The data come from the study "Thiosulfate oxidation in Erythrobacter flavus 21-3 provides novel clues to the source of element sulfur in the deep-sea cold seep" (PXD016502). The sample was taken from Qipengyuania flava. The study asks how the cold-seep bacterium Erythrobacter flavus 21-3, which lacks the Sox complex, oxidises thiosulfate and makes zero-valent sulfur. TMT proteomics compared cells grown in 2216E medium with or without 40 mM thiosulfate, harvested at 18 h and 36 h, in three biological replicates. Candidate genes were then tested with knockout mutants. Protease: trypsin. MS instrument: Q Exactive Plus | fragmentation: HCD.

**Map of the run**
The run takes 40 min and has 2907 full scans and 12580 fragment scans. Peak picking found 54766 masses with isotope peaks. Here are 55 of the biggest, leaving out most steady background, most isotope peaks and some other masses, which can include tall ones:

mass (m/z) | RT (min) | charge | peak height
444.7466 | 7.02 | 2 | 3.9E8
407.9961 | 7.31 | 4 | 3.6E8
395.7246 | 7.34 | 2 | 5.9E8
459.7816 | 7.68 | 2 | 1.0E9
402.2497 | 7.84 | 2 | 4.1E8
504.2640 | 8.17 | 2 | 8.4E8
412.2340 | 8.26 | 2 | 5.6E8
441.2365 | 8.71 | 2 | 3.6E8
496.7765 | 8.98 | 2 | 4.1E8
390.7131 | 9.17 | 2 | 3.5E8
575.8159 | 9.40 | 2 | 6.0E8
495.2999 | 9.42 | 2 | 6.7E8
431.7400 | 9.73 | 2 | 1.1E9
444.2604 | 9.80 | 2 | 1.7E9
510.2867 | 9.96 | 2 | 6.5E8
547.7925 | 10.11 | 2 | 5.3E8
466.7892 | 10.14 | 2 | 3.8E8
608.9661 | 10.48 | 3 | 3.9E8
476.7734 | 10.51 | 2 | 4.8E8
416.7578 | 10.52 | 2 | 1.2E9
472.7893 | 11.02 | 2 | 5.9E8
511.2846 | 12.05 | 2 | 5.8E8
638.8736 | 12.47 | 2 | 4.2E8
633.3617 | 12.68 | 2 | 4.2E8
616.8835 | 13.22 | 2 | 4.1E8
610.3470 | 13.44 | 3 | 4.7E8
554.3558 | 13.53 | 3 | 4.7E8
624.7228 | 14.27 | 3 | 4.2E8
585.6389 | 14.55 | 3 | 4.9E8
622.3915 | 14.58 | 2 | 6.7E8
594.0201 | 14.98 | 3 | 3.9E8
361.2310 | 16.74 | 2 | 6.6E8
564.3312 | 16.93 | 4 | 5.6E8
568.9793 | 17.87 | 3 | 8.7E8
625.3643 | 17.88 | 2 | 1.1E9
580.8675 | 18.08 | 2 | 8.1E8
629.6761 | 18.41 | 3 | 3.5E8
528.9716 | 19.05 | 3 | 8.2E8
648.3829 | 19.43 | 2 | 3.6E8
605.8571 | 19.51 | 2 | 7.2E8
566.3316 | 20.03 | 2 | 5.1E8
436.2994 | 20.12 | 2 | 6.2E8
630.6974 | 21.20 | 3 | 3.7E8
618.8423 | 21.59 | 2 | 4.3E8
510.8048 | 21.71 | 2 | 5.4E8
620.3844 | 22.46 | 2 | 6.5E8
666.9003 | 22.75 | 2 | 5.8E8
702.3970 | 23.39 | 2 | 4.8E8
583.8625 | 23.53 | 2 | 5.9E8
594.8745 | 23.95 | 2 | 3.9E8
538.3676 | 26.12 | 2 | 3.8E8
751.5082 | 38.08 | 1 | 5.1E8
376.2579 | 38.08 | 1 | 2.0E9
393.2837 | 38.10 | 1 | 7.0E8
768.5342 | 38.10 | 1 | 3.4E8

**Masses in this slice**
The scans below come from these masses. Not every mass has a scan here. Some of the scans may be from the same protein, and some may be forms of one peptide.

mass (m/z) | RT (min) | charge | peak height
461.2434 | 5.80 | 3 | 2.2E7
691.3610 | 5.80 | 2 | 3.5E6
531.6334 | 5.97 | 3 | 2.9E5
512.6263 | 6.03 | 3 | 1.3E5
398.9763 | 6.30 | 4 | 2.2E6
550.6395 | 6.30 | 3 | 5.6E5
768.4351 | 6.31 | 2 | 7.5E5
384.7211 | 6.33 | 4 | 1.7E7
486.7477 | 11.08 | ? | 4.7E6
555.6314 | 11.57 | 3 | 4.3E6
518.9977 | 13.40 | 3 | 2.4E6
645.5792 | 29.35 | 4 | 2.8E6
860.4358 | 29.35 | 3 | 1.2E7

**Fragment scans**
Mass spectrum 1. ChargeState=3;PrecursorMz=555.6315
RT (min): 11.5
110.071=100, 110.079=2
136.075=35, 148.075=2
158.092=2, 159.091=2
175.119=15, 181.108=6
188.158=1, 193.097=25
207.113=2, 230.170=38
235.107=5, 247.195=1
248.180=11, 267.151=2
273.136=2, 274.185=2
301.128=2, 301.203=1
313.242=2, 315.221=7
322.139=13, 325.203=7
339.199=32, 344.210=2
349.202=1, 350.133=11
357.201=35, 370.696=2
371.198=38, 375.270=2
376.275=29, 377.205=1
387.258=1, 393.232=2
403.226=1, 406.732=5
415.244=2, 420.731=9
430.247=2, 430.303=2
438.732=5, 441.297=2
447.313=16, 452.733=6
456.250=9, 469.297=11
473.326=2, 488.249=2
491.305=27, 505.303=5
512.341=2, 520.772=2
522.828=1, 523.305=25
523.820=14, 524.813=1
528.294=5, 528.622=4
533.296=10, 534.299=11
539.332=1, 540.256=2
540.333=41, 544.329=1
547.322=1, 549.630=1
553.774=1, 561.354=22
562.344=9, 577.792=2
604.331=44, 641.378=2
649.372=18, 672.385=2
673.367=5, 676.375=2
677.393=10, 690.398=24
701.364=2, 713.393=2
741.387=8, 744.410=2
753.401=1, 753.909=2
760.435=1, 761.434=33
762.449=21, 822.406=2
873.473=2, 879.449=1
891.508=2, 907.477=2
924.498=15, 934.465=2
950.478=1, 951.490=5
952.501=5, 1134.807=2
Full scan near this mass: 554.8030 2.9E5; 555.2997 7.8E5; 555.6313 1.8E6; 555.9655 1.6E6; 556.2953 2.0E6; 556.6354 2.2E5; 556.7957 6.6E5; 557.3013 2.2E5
Annotated peaks:
- y1, 376.275
- y2, 447.313
- y3, 561.354
- y4, 690.398
- y5, 761.434
- y6, 924.498
- b1, 377.205
- b3, 533.296
- b4, 604.331
- b5, 741.387
- b5^2+, 371.198
- b6^2+, 452.733
- b7^2+, 488.249
- y3-NH3, 544.329
- y4-H2O, 672.385
- y4-NH3, 673.367
- y5-NH3, 744.410
- y6-NH3, 907.477
- b3-CH4SO, 469.297
- b4-CH4SO, 540.333
- b5-CH4SO, 677.393
- a3, 505.303
- a5, 713.393
- precursor-CH4SO^3+, 534.299
- precursor-H2O^3+, 549.630
- int(YA-CO), 207.113
- int(YA), 235.107
- int(HY-CO), 273.136
- int(HY), 301.128
- imm(H), 110.071
- imm(Y), 136.075
- tag ion, 230.170
Sequences that fit:
1. (tmt)-M(ox)GVAHYAENAK(tmt) - 99%

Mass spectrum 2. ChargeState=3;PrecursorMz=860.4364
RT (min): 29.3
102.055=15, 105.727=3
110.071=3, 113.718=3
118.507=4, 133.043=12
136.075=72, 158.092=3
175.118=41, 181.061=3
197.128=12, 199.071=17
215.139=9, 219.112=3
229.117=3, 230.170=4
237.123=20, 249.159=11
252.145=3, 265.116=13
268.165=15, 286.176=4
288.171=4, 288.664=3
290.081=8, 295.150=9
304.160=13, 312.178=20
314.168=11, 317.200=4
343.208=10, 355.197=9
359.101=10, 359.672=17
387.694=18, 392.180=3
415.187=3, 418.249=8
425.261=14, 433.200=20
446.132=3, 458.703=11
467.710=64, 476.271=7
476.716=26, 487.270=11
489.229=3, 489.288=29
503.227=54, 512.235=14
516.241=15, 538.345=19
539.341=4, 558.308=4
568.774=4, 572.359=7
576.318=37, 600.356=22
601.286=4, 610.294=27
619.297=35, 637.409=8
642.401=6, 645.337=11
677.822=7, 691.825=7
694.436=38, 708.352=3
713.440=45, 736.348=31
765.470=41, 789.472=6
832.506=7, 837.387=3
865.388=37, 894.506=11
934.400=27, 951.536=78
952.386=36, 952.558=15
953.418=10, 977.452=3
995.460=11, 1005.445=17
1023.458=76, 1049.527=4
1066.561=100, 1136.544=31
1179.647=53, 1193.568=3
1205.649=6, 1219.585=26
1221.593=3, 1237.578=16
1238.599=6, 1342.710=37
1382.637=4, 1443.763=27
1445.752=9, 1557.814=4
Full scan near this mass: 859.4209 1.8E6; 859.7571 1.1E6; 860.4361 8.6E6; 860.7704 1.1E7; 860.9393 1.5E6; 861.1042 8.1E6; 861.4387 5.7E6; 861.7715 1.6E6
Annotated peaks:
- y1, 175.118
- y2, 312.178
- y3, 425.261
- y4, 538.345
- y5, 637.409
- y6, 694.436
- y7, 765.470
- y8, 894.506
- y9, 951.536
- y9^2+, 476.271
- y10, 1066.561
- y11, 1179.647
- y12, 1342.710
- y13, 1443.763
- b1, 317.200
- b2, 418.249
- b3, 489.288
- b4, 576.318
- b5, 736.348
- b6, 865.388
- b8, 1023.458
- b9, 1136.544
- b10, 1237.578
- y1-NH3, 158.092
- y2-NH3, 295.150
- y10-NH3, 1049.527
- b4-H2O, 558.308
- b8-H2O, 1005.445
- b10-H2O, 1219.585
- b11-H2O, 1382.637
- a5, 708.352
- a8, 995.460
- int(LT-H2O), 197.128
- int(LT), 215.139
- int(ID), 229.117
- int(TY-CO), 237.123
- int(TY), 265.116
- int(ALT-H2O), 268.165
- int(ALT), 286.176
- int(C(cam)E), 290.081
- int(YID), 392.180
- imm(E), 102.055
- imm(H), 110.071
- imm(C(cam)), 133.043
- imm(Y), 136.075
- tag ion, 230.170
Sequences that fit:
1. (tmt)-STASC(cam)ESALTYIDGEAGVLLHR - 99%

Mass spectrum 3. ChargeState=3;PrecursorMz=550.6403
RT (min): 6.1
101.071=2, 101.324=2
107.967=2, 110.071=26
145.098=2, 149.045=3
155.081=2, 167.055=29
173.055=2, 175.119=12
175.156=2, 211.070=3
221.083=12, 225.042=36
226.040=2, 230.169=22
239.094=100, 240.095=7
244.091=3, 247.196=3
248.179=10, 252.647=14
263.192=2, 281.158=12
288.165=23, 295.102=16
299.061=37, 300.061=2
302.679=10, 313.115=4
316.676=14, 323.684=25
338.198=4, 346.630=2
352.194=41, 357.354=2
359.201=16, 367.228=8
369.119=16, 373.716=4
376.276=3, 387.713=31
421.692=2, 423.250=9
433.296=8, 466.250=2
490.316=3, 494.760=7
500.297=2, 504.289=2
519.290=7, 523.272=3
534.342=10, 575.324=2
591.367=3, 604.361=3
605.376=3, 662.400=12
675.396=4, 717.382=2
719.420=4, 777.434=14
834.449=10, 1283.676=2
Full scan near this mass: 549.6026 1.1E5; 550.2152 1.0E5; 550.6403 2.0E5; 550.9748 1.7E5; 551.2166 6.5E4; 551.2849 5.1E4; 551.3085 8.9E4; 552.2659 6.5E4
Annotated peaks:
- y2, 433.296
- y3, 534.342
- y4, 605.376
- y5, 662.400
- y6, 834.449
- y11, 1283.676
- b1, 367.228
- b2, 504.289
- b2^2+, 252.647
- b3, 575.324
- b3^2+, 288.165
- b4^2+, 323.684
- b5^2+, 359.201
- b7^2+, 494.760
- b8^2+, 523.272
- imm(H), 110.071
- tag ion, 230.169
Sequences that fit:
1. (tmt)-HHAAAVD(cam)GATK(tmt)G - 70%

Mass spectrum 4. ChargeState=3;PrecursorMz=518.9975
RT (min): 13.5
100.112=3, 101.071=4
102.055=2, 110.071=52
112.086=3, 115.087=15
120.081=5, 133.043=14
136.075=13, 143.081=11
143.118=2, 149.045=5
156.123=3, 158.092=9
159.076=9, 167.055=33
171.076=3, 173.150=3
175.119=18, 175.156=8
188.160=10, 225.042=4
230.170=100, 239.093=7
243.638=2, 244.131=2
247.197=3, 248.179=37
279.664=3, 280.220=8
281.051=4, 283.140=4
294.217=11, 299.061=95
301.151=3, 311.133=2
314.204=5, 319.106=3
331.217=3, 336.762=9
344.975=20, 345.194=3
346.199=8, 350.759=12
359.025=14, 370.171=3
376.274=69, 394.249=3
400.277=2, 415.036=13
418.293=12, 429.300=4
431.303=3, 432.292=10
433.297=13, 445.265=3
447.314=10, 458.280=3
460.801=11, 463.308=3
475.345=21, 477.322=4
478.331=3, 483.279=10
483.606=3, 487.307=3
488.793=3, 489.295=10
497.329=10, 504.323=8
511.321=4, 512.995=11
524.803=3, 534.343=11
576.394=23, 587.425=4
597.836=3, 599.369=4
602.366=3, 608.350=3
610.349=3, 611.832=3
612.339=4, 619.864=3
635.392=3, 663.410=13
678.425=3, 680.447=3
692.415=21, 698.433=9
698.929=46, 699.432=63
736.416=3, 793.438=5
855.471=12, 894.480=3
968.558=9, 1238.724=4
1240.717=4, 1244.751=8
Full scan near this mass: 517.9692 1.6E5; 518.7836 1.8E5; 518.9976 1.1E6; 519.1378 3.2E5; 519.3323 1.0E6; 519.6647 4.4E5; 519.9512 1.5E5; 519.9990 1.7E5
Annotated peaks:
- y1, 376.274
- y2, 433.297
- y3, 534.343
- y4, 635.392
- y5, 692.415
- y6, 855.471
- y7, 968.558
- b1, 587.425
- b1^2+, 294.217
- b2^2+, 350.759
- b3^2+, 432.292
- b4^2+, 460.801
- b5^2+, 511.321
- precursor-H2O^3+, 512.995
- imm(Y), 136.075
- tag ion, 230.170
Sequences that fit:
1. (tmt)-K(tmt)LYGTTGK(tmt) - 99%

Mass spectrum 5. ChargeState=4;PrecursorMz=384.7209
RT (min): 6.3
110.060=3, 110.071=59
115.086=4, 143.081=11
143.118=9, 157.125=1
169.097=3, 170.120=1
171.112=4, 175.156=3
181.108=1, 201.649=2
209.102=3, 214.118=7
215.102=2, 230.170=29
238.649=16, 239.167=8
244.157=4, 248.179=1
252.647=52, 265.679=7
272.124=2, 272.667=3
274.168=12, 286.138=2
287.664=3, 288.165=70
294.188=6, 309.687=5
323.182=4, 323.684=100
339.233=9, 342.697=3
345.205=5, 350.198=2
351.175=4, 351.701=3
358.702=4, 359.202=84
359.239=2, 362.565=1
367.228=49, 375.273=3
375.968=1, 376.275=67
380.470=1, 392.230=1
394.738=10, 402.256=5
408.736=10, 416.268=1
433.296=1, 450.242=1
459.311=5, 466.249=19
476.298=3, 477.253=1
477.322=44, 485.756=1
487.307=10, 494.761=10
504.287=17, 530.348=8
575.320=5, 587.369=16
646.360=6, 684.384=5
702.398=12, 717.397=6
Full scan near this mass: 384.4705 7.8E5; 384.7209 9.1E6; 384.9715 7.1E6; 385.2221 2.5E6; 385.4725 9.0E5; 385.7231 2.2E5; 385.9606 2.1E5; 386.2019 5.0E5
Annotated peaks:
- y1, 376.275
- y2, 477.322
- y2^2+, 239.167
- b1, 367.228
- b2, 504.287
- b2^2+, 252.647
- b3, 575.320
- b3^2+, 288.165
- b4, 646.360
- b4^2+, 323.684
- b5, 717.397
- b5^2+, 359.202
- b6^2+, 408.736
- b7^2+, 466.249
- b8^2+, 494.761
- y2-H2O, 459.311
- y3-H2O, 530.348
- y3-H2O^2+, 265.679
- y4-H2O, 587.369
- y4-H2O^2+, 294.188
- y5-H2O, 702.398
- y5-H2O^2+, 351.701
- b5-H2O^2+, 350.198
- b8-H2O^2+, 485.756
- a1, 339.233
- int(AA-CO), 115.086
- int(AA), 143.081
- int(AV-CO), 143.118
- int(AV), 171.112
- int(HA-CO), 181.108
- int(HA), 209.102
- int(AAA), 214.118
- int(VD), 215.102
- int(VDG), 272.124
- int(AVD), 286.138
- int(HAAA), 351.175
- imm(H), 110.071
- tag ion, 230.170
Sequences that fit:
1. (tmt)-HHAAAVDGATK(tmt) - 99%

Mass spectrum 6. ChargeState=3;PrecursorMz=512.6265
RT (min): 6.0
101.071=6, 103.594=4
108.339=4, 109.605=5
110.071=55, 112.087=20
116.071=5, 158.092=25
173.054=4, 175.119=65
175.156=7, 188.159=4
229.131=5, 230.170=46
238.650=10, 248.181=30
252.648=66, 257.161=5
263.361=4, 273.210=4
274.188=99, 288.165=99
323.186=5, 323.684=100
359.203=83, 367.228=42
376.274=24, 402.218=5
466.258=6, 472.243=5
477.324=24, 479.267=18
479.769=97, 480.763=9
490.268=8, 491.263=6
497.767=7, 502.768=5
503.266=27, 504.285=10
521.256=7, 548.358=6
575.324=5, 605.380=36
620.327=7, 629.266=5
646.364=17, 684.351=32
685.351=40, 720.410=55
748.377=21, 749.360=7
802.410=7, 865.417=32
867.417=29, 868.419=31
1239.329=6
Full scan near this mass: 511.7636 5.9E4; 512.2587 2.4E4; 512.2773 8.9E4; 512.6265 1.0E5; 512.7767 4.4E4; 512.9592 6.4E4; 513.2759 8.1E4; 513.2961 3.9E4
The same neutral mass as scan 5, in a different charge state and at about the same time. The peaks in common include scan 5's b2^2+, b3, b3^2+, b4, b4^2+, b5^2+, y1 and y2.
Annotated peaks:
- y1, 376.274
- y2, 477.324
- y3, 548.358
- y4, 605.380
- y5, 720.410
- b1, 367.228
- b2, 504.285
- b2^2+, 252.648
- b3, 575.324
- b3^2+, 288.165
- b4, 646.364
- b4^2+, 323.684
- b5^2+, 359.203
- int(DG), 173.054
- imm(H), 110.071
- tag ion, 230.170
Sequences that fit:
1. (tmt)-HHAAAVDGATK(tmt) - 99%

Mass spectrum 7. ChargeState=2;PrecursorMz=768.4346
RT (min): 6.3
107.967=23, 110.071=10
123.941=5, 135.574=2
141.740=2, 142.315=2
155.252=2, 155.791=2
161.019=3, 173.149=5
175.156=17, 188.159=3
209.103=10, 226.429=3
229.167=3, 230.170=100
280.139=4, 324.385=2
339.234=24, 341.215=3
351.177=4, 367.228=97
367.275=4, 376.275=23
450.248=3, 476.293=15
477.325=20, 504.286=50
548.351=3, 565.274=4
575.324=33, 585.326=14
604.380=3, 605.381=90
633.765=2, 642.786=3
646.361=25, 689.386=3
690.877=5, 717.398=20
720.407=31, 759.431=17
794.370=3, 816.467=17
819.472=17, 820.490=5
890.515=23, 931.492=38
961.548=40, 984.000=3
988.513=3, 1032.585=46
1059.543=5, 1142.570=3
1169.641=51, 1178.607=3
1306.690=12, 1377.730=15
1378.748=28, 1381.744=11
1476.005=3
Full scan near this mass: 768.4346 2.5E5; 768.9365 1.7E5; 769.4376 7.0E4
Same neutral mass as scan 5, at another charge and at about the same time. Recurring here: scan 5's b1, b2, b3, b4, b5, y1 and y2.
Annotated peaks:
- y1, 376.275
- y2, 477.325
- y4, 605.381
- y5, 720.407
- y6, 819.472
- y7, 890.515
- y8, 961.548
- y9, 1032.585
- y10, 1169.641
- y10^2+, 585.326
- b1, 367.228
- b2, 504.286
- b3, 575.324
- b4, 646.361
- b5, 717.398
- b6, 816.467
- b7, 931.492
- b8, 988.513
- b9, 1059.543
- a1, 339.234
- a2, 476.293
- precursor-H2O^2+, 759.431
- int(HA), 209.103
- int(HAA), 280.139
- int(HAAA), 351.177
- imm(H), 110.071
- tag ion, 230.170
Sequences that fit:
1. (tmt)-HHAAAVDGATK(tmt) - 99%

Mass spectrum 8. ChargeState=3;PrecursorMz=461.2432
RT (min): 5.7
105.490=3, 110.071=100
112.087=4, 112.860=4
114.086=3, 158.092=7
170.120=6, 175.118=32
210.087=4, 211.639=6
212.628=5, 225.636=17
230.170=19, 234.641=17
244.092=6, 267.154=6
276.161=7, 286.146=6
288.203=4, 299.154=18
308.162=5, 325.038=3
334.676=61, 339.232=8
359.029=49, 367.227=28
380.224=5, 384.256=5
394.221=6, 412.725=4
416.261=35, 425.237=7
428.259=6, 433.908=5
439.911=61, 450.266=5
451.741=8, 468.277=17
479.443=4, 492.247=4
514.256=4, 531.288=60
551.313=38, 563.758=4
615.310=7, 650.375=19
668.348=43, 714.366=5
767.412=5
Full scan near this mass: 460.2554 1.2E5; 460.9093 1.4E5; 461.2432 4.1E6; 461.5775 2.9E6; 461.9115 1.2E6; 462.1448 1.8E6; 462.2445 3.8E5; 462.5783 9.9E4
Annotated peaks:
- y1, 175.118
- y2, 288.203
- y3, 416.261
- y4, 531.288
- y5, 668.348
- y5^2+, 334.676
- y6, 767.412
- b1, 367.227
- b2, 468.277
- b2^2+, 234.641
- b3, 615.310
- b3^2+, 308.162
- y1-NH3, 158.092
- y4-NH3, 514.256
- b2-H2O, 450.266
- b2-H2O^2+, 225.636
- b3-CH4SO, 551.313
- b3-H2O^2+, 299.154
- a1, 339.232
- precursor-CH4SO^3+, 439.911
- int(DQ), 244.092
- imm(H), 110.071
- imm(R-NH3), 112.087
- tag ion, 230.170
Sequences that fit:
1. (tmt)-HTM(ox)VHDQLR - 99%

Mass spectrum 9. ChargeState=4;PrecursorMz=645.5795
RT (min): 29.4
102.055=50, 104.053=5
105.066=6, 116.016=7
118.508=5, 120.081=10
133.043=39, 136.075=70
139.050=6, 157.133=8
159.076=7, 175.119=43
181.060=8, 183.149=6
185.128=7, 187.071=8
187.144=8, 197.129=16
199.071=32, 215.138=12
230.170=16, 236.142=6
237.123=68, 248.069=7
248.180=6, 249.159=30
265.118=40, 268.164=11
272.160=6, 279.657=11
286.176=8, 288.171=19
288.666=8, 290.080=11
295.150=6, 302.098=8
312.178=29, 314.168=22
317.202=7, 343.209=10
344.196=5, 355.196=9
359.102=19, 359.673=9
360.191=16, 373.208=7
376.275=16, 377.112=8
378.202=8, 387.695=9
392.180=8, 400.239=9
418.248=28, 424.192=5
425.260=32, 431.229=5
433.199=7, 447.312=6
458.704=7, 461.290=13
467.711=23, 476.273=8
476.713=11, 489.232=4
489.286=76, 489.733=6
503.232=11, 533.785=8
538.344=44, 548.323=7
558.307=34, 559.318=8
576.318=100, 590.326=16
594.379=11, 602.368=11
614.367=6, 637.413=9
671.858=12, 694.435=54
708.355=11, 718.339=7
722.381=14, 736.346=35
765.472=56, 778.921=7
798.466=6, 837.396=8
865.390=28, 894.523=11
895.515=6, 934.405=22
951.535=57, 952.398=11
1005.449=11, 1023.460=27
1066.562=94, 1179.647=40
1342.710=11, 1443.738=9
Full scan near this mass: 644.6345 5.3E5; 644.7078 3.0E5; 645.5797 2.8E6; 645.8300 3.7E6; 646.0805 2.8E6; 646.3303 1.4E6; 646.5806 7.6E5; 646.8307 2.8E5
Same neutral mass as scan 2, in a different charge state and at about the same time. Recurring here: scan 2's y5, y6, y7, y9, y9^2+, y10, y11 and y12.
Annotated peaks:
- y1, 175.119
- y2, 312.178
- y3, 425.260
- y4, 538.344
- y5, 637.413
- y6, 694.435
- y7, 765.472
- y9, 951.535
- y9^2+, 476.273
- y10, 1066.562
- y10^2+, 533.785
- y11, 1179.647
- y11^2+, 590.326
- y12, 1342.710
- y12^2+, 671.858
- y13^2+, 722.381
- y14^2+, 778.921
- b1, 317.202
- b2, 418.248
- b3, 489.286
- b4, 576.318
- b5, 736.346
- b6, 865.390
- b8, 1023.460
- y2-NH3, 295.150
- b2-H2O, 400.239
- b4-H2O, 558.307
- b5-H2O, 718.339
- b7-H2O, 934.405
- b8-H2O, 1005.449
- a3, 461.290
- a4, 548.323
- a5, 708.355
- a6, 837.396
- int(AL-CO), 157.133
- int(AS), 159.076
- int(AL), 185.128
- int(GE), 187.071
- int(LT-CO), 187.144
- int(LT-H2O), 197.129
- int(LT), 215.138
- int(TY-CO), 237.123
- int(SC(cam)), 248.069
- int(TY), 265.118
- int(ALT-H2O), 268.164
- int(SAL), 272.160
- int(ALT), 286.176
- int(C(cam)E), 290.080
- int(DGE), 302.098
- int(SC(cam)E-H2O), 359.102
- int(LTY-H2O), 360.191
- int(SALT), 373.208
- int(SC(cam)E), 377.112
- int(LTY), 378.202
- int(YID), 392.180
- imm(E), 102.055
- imm(C(cam)), 133.043
- imm(Y), 136.075
- tag ion, 230.170
Sequences that fit:
1. (tmt)-STASC(cam)ESALTYIDGEAGVLLHR - 99%

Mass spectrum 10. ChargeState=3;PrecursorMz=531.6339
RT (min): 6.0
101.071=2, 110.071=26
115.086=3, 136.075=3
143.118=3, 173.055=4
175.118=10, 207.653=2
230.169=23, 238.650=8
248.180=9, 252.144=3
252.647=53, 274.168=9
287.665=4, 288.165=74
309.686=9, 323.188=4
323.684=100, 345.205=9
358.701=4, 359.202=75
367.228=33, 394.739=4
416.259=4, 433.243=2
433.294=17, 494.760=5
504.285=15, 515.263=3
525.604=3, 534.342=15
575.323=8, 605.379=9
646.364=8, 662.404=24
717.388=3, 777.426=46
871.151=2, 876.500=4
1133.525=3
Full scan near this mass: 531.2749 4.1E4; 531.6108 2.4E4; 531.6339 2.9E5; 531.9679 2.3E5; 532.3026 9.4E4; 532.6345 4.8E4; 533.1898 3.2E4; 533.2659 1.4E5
Relative to scan 6, this peptide measures about 57.02 Da heavier. Recurring here: that scan's b1, b2, b2^2+, b3, b3^2+, b4, b4^2+ and b5^2+. Moved by the same mass: scan 6's y1 to 433.294 (y2 here), y2 to 534.342 (y3 here), y3 to 605.379 (y4 here), y4 to 662.404 (y5 here), y5 to 777.426 (y6 here).
Annotated peaks:
- y2, 433.294
- y3, 534.342
- y4, 605.379
- y5, 662.404
- y6, 777.426
- y7, 876.500
- b1, 367.228
- b2, 504.285
- b2^2+, 252.647
- b3, 575.323
- b3^2+, 288.165
- b4, 646.364
- b4^2+, 323.684
- b5, 717.388
- b5^2+, 359.202
- b8^2+, 494.760
- y5-NH3^2+, 323.188
- int(DG), 173.055
- imm(H), 110.071
- tag ion, 230.169
Sequences that fit:
1. (tmt)-HHAAAVDGATK(tmt)G - 99%

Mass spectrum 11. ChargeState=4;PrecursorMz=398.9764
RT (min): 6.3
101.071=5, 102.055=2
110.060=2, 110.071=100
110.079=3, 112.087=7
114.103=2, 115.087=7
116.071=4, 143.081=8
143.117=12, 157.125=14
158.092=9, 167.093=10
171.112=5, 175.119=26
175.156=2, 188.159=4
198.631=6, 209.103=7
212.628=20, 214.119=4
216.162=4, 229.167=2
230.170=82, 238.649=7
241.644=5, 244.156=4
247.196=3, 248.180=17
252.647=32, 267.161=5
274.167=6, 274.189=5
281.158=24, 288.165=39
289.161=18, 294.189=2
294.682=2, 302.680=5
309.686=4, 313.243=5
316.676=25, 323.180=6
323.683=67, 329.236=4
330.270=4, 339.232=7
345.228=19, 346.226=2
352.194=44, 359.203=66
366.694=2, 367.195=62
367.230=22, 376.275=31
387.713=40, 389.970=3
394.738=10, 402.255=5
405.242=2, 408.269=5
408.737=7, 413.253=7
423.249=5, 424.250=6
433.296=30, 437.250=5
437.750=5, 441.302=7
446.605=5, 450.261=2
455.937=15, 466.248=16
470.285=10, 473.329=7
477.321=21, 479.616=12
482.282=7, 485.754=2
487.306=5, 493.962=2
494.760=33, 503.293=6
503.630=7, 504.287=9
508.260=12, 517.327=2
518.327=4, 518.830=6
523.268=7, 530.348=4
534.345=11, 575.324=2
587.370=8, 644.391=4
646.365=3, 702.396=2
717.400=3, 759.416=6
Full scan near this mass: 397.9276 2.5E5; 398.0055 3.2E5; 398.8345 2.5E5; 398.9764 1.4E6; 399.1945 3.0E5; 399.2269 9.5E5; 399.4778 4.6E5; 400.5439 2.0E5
Same neutral mass as scan 10, at another charge and at about the same time. Recurring here: that scan's b3^2+, b4, b4^2+, b5, b5^2+, b8^2+, y2 and y3.
Annotated peaks:
- y2, 433.296
- y3, 534.345
- b1, 367.230
- b2, 504.287
- b2^2+, 252.647
- b3, 575.324
- b3^2+, 288.165
- b4, 646.365
- b4^2+, 323.683
- b5, 717.400
- b5^2+, 359.203
- b6^2+, 408.737
- b7^2+, 466.248
- b8^2+, 494.760
- y4-H2O, 587.370
- y4-H2O^2+, 294.189
- y4-NH3^2+, 294.682
- y5-H2O, 644.391
- y6-H2O, 759.416
- b8-H2O^2+, 485.754
- a1, 339.232
- int(AAA), 214.119
- int(ATK(tmt)), 530.348
- imm(H), 110.071
- tag ion, 230.170
Sequences that fit:
1. (tmt)-HHAAAVDGATK(tmt)G - 99%

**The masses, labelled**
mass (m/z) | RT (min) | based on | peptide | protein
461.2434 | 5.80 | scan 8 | (tmt)-HTM(ox)VHDQLR | Citrate synthase (A0A3T1CJ07)
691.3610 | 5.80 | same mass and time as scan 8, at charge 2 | (tmt)-HTM(ox)VHDQLR | Citrate synthase (A0A3T1CJ07)
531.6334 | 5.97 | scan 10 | (tmt)-HHAAAVDGATK(tmt)G | Gamma carbonic anhydrase family protein (A0A222ERB0)
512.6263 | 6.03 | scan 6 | (tmt)-HHAAAVDGATK(tmt) | Gamma carbonic anhydrase family protein (A0A222ERB0)
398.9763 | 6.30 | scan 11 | (tmt)-HHAAAVDGATK(tmt)G | Gamma carbonic anhydrase family protein (A0A222ERB0)
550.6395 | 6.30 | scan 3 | (tmt)-HHAAAVD(cam)GATK(tmt)G (uncertain) | Gamma carbonic anhydrase family protein (A0A222ERB0), if the peptide is right
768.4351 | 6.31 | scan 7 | (tmt)-HHAAAVDGATK(tmt) | Gamma carbonic anhydrase family protein (A0A222ERB0)
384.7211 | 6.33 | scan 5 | (tmt)-HHAAAVDGATK(tmt) | Gamma carbonic anhydrase family protein (A0A222ERB0)
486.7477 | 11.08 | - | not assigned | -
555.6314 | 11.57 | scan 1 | (tmt)-M(ox)GVAHYAENAK(tmt) | Gamma carbonic anhydrase family protein (A0A222ERB0)
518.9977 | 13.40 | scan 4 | (tmt)-K(tmt)LYGTTGK(tmt) | Citrate synthase (A0A3T1CJ07)
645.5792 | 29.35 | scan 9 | (tmt)-STASC(cam)ESALTYIDGEAGVLLHR | Citrate synthase (A0A3T1CJ07)
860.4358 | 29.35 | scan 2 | (tmt)-STASC(cam)ESALTYIDGEAGVLLHR | Citrate synthase (A0A3T1CJ07)

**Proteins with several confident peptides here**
- Scans 1, 5, 6, 7, 10 and 11: 3 peptides of Gamma carbonic anhydrase family protein (D0Y83_02830, A0A222ERB0, Qipengyuania flava). These scans cover residues 173-195 of its 195 residues. Scan 3 may belong here too.
- Scans 2, 4, 8 and 9: 3 peptides of Citrate synthase (EKJ_17990, A0A3T1CJ07, Qipengyuania flava). These scans cover residues 33-40, 49-70 and 111-119 of its 428 residues.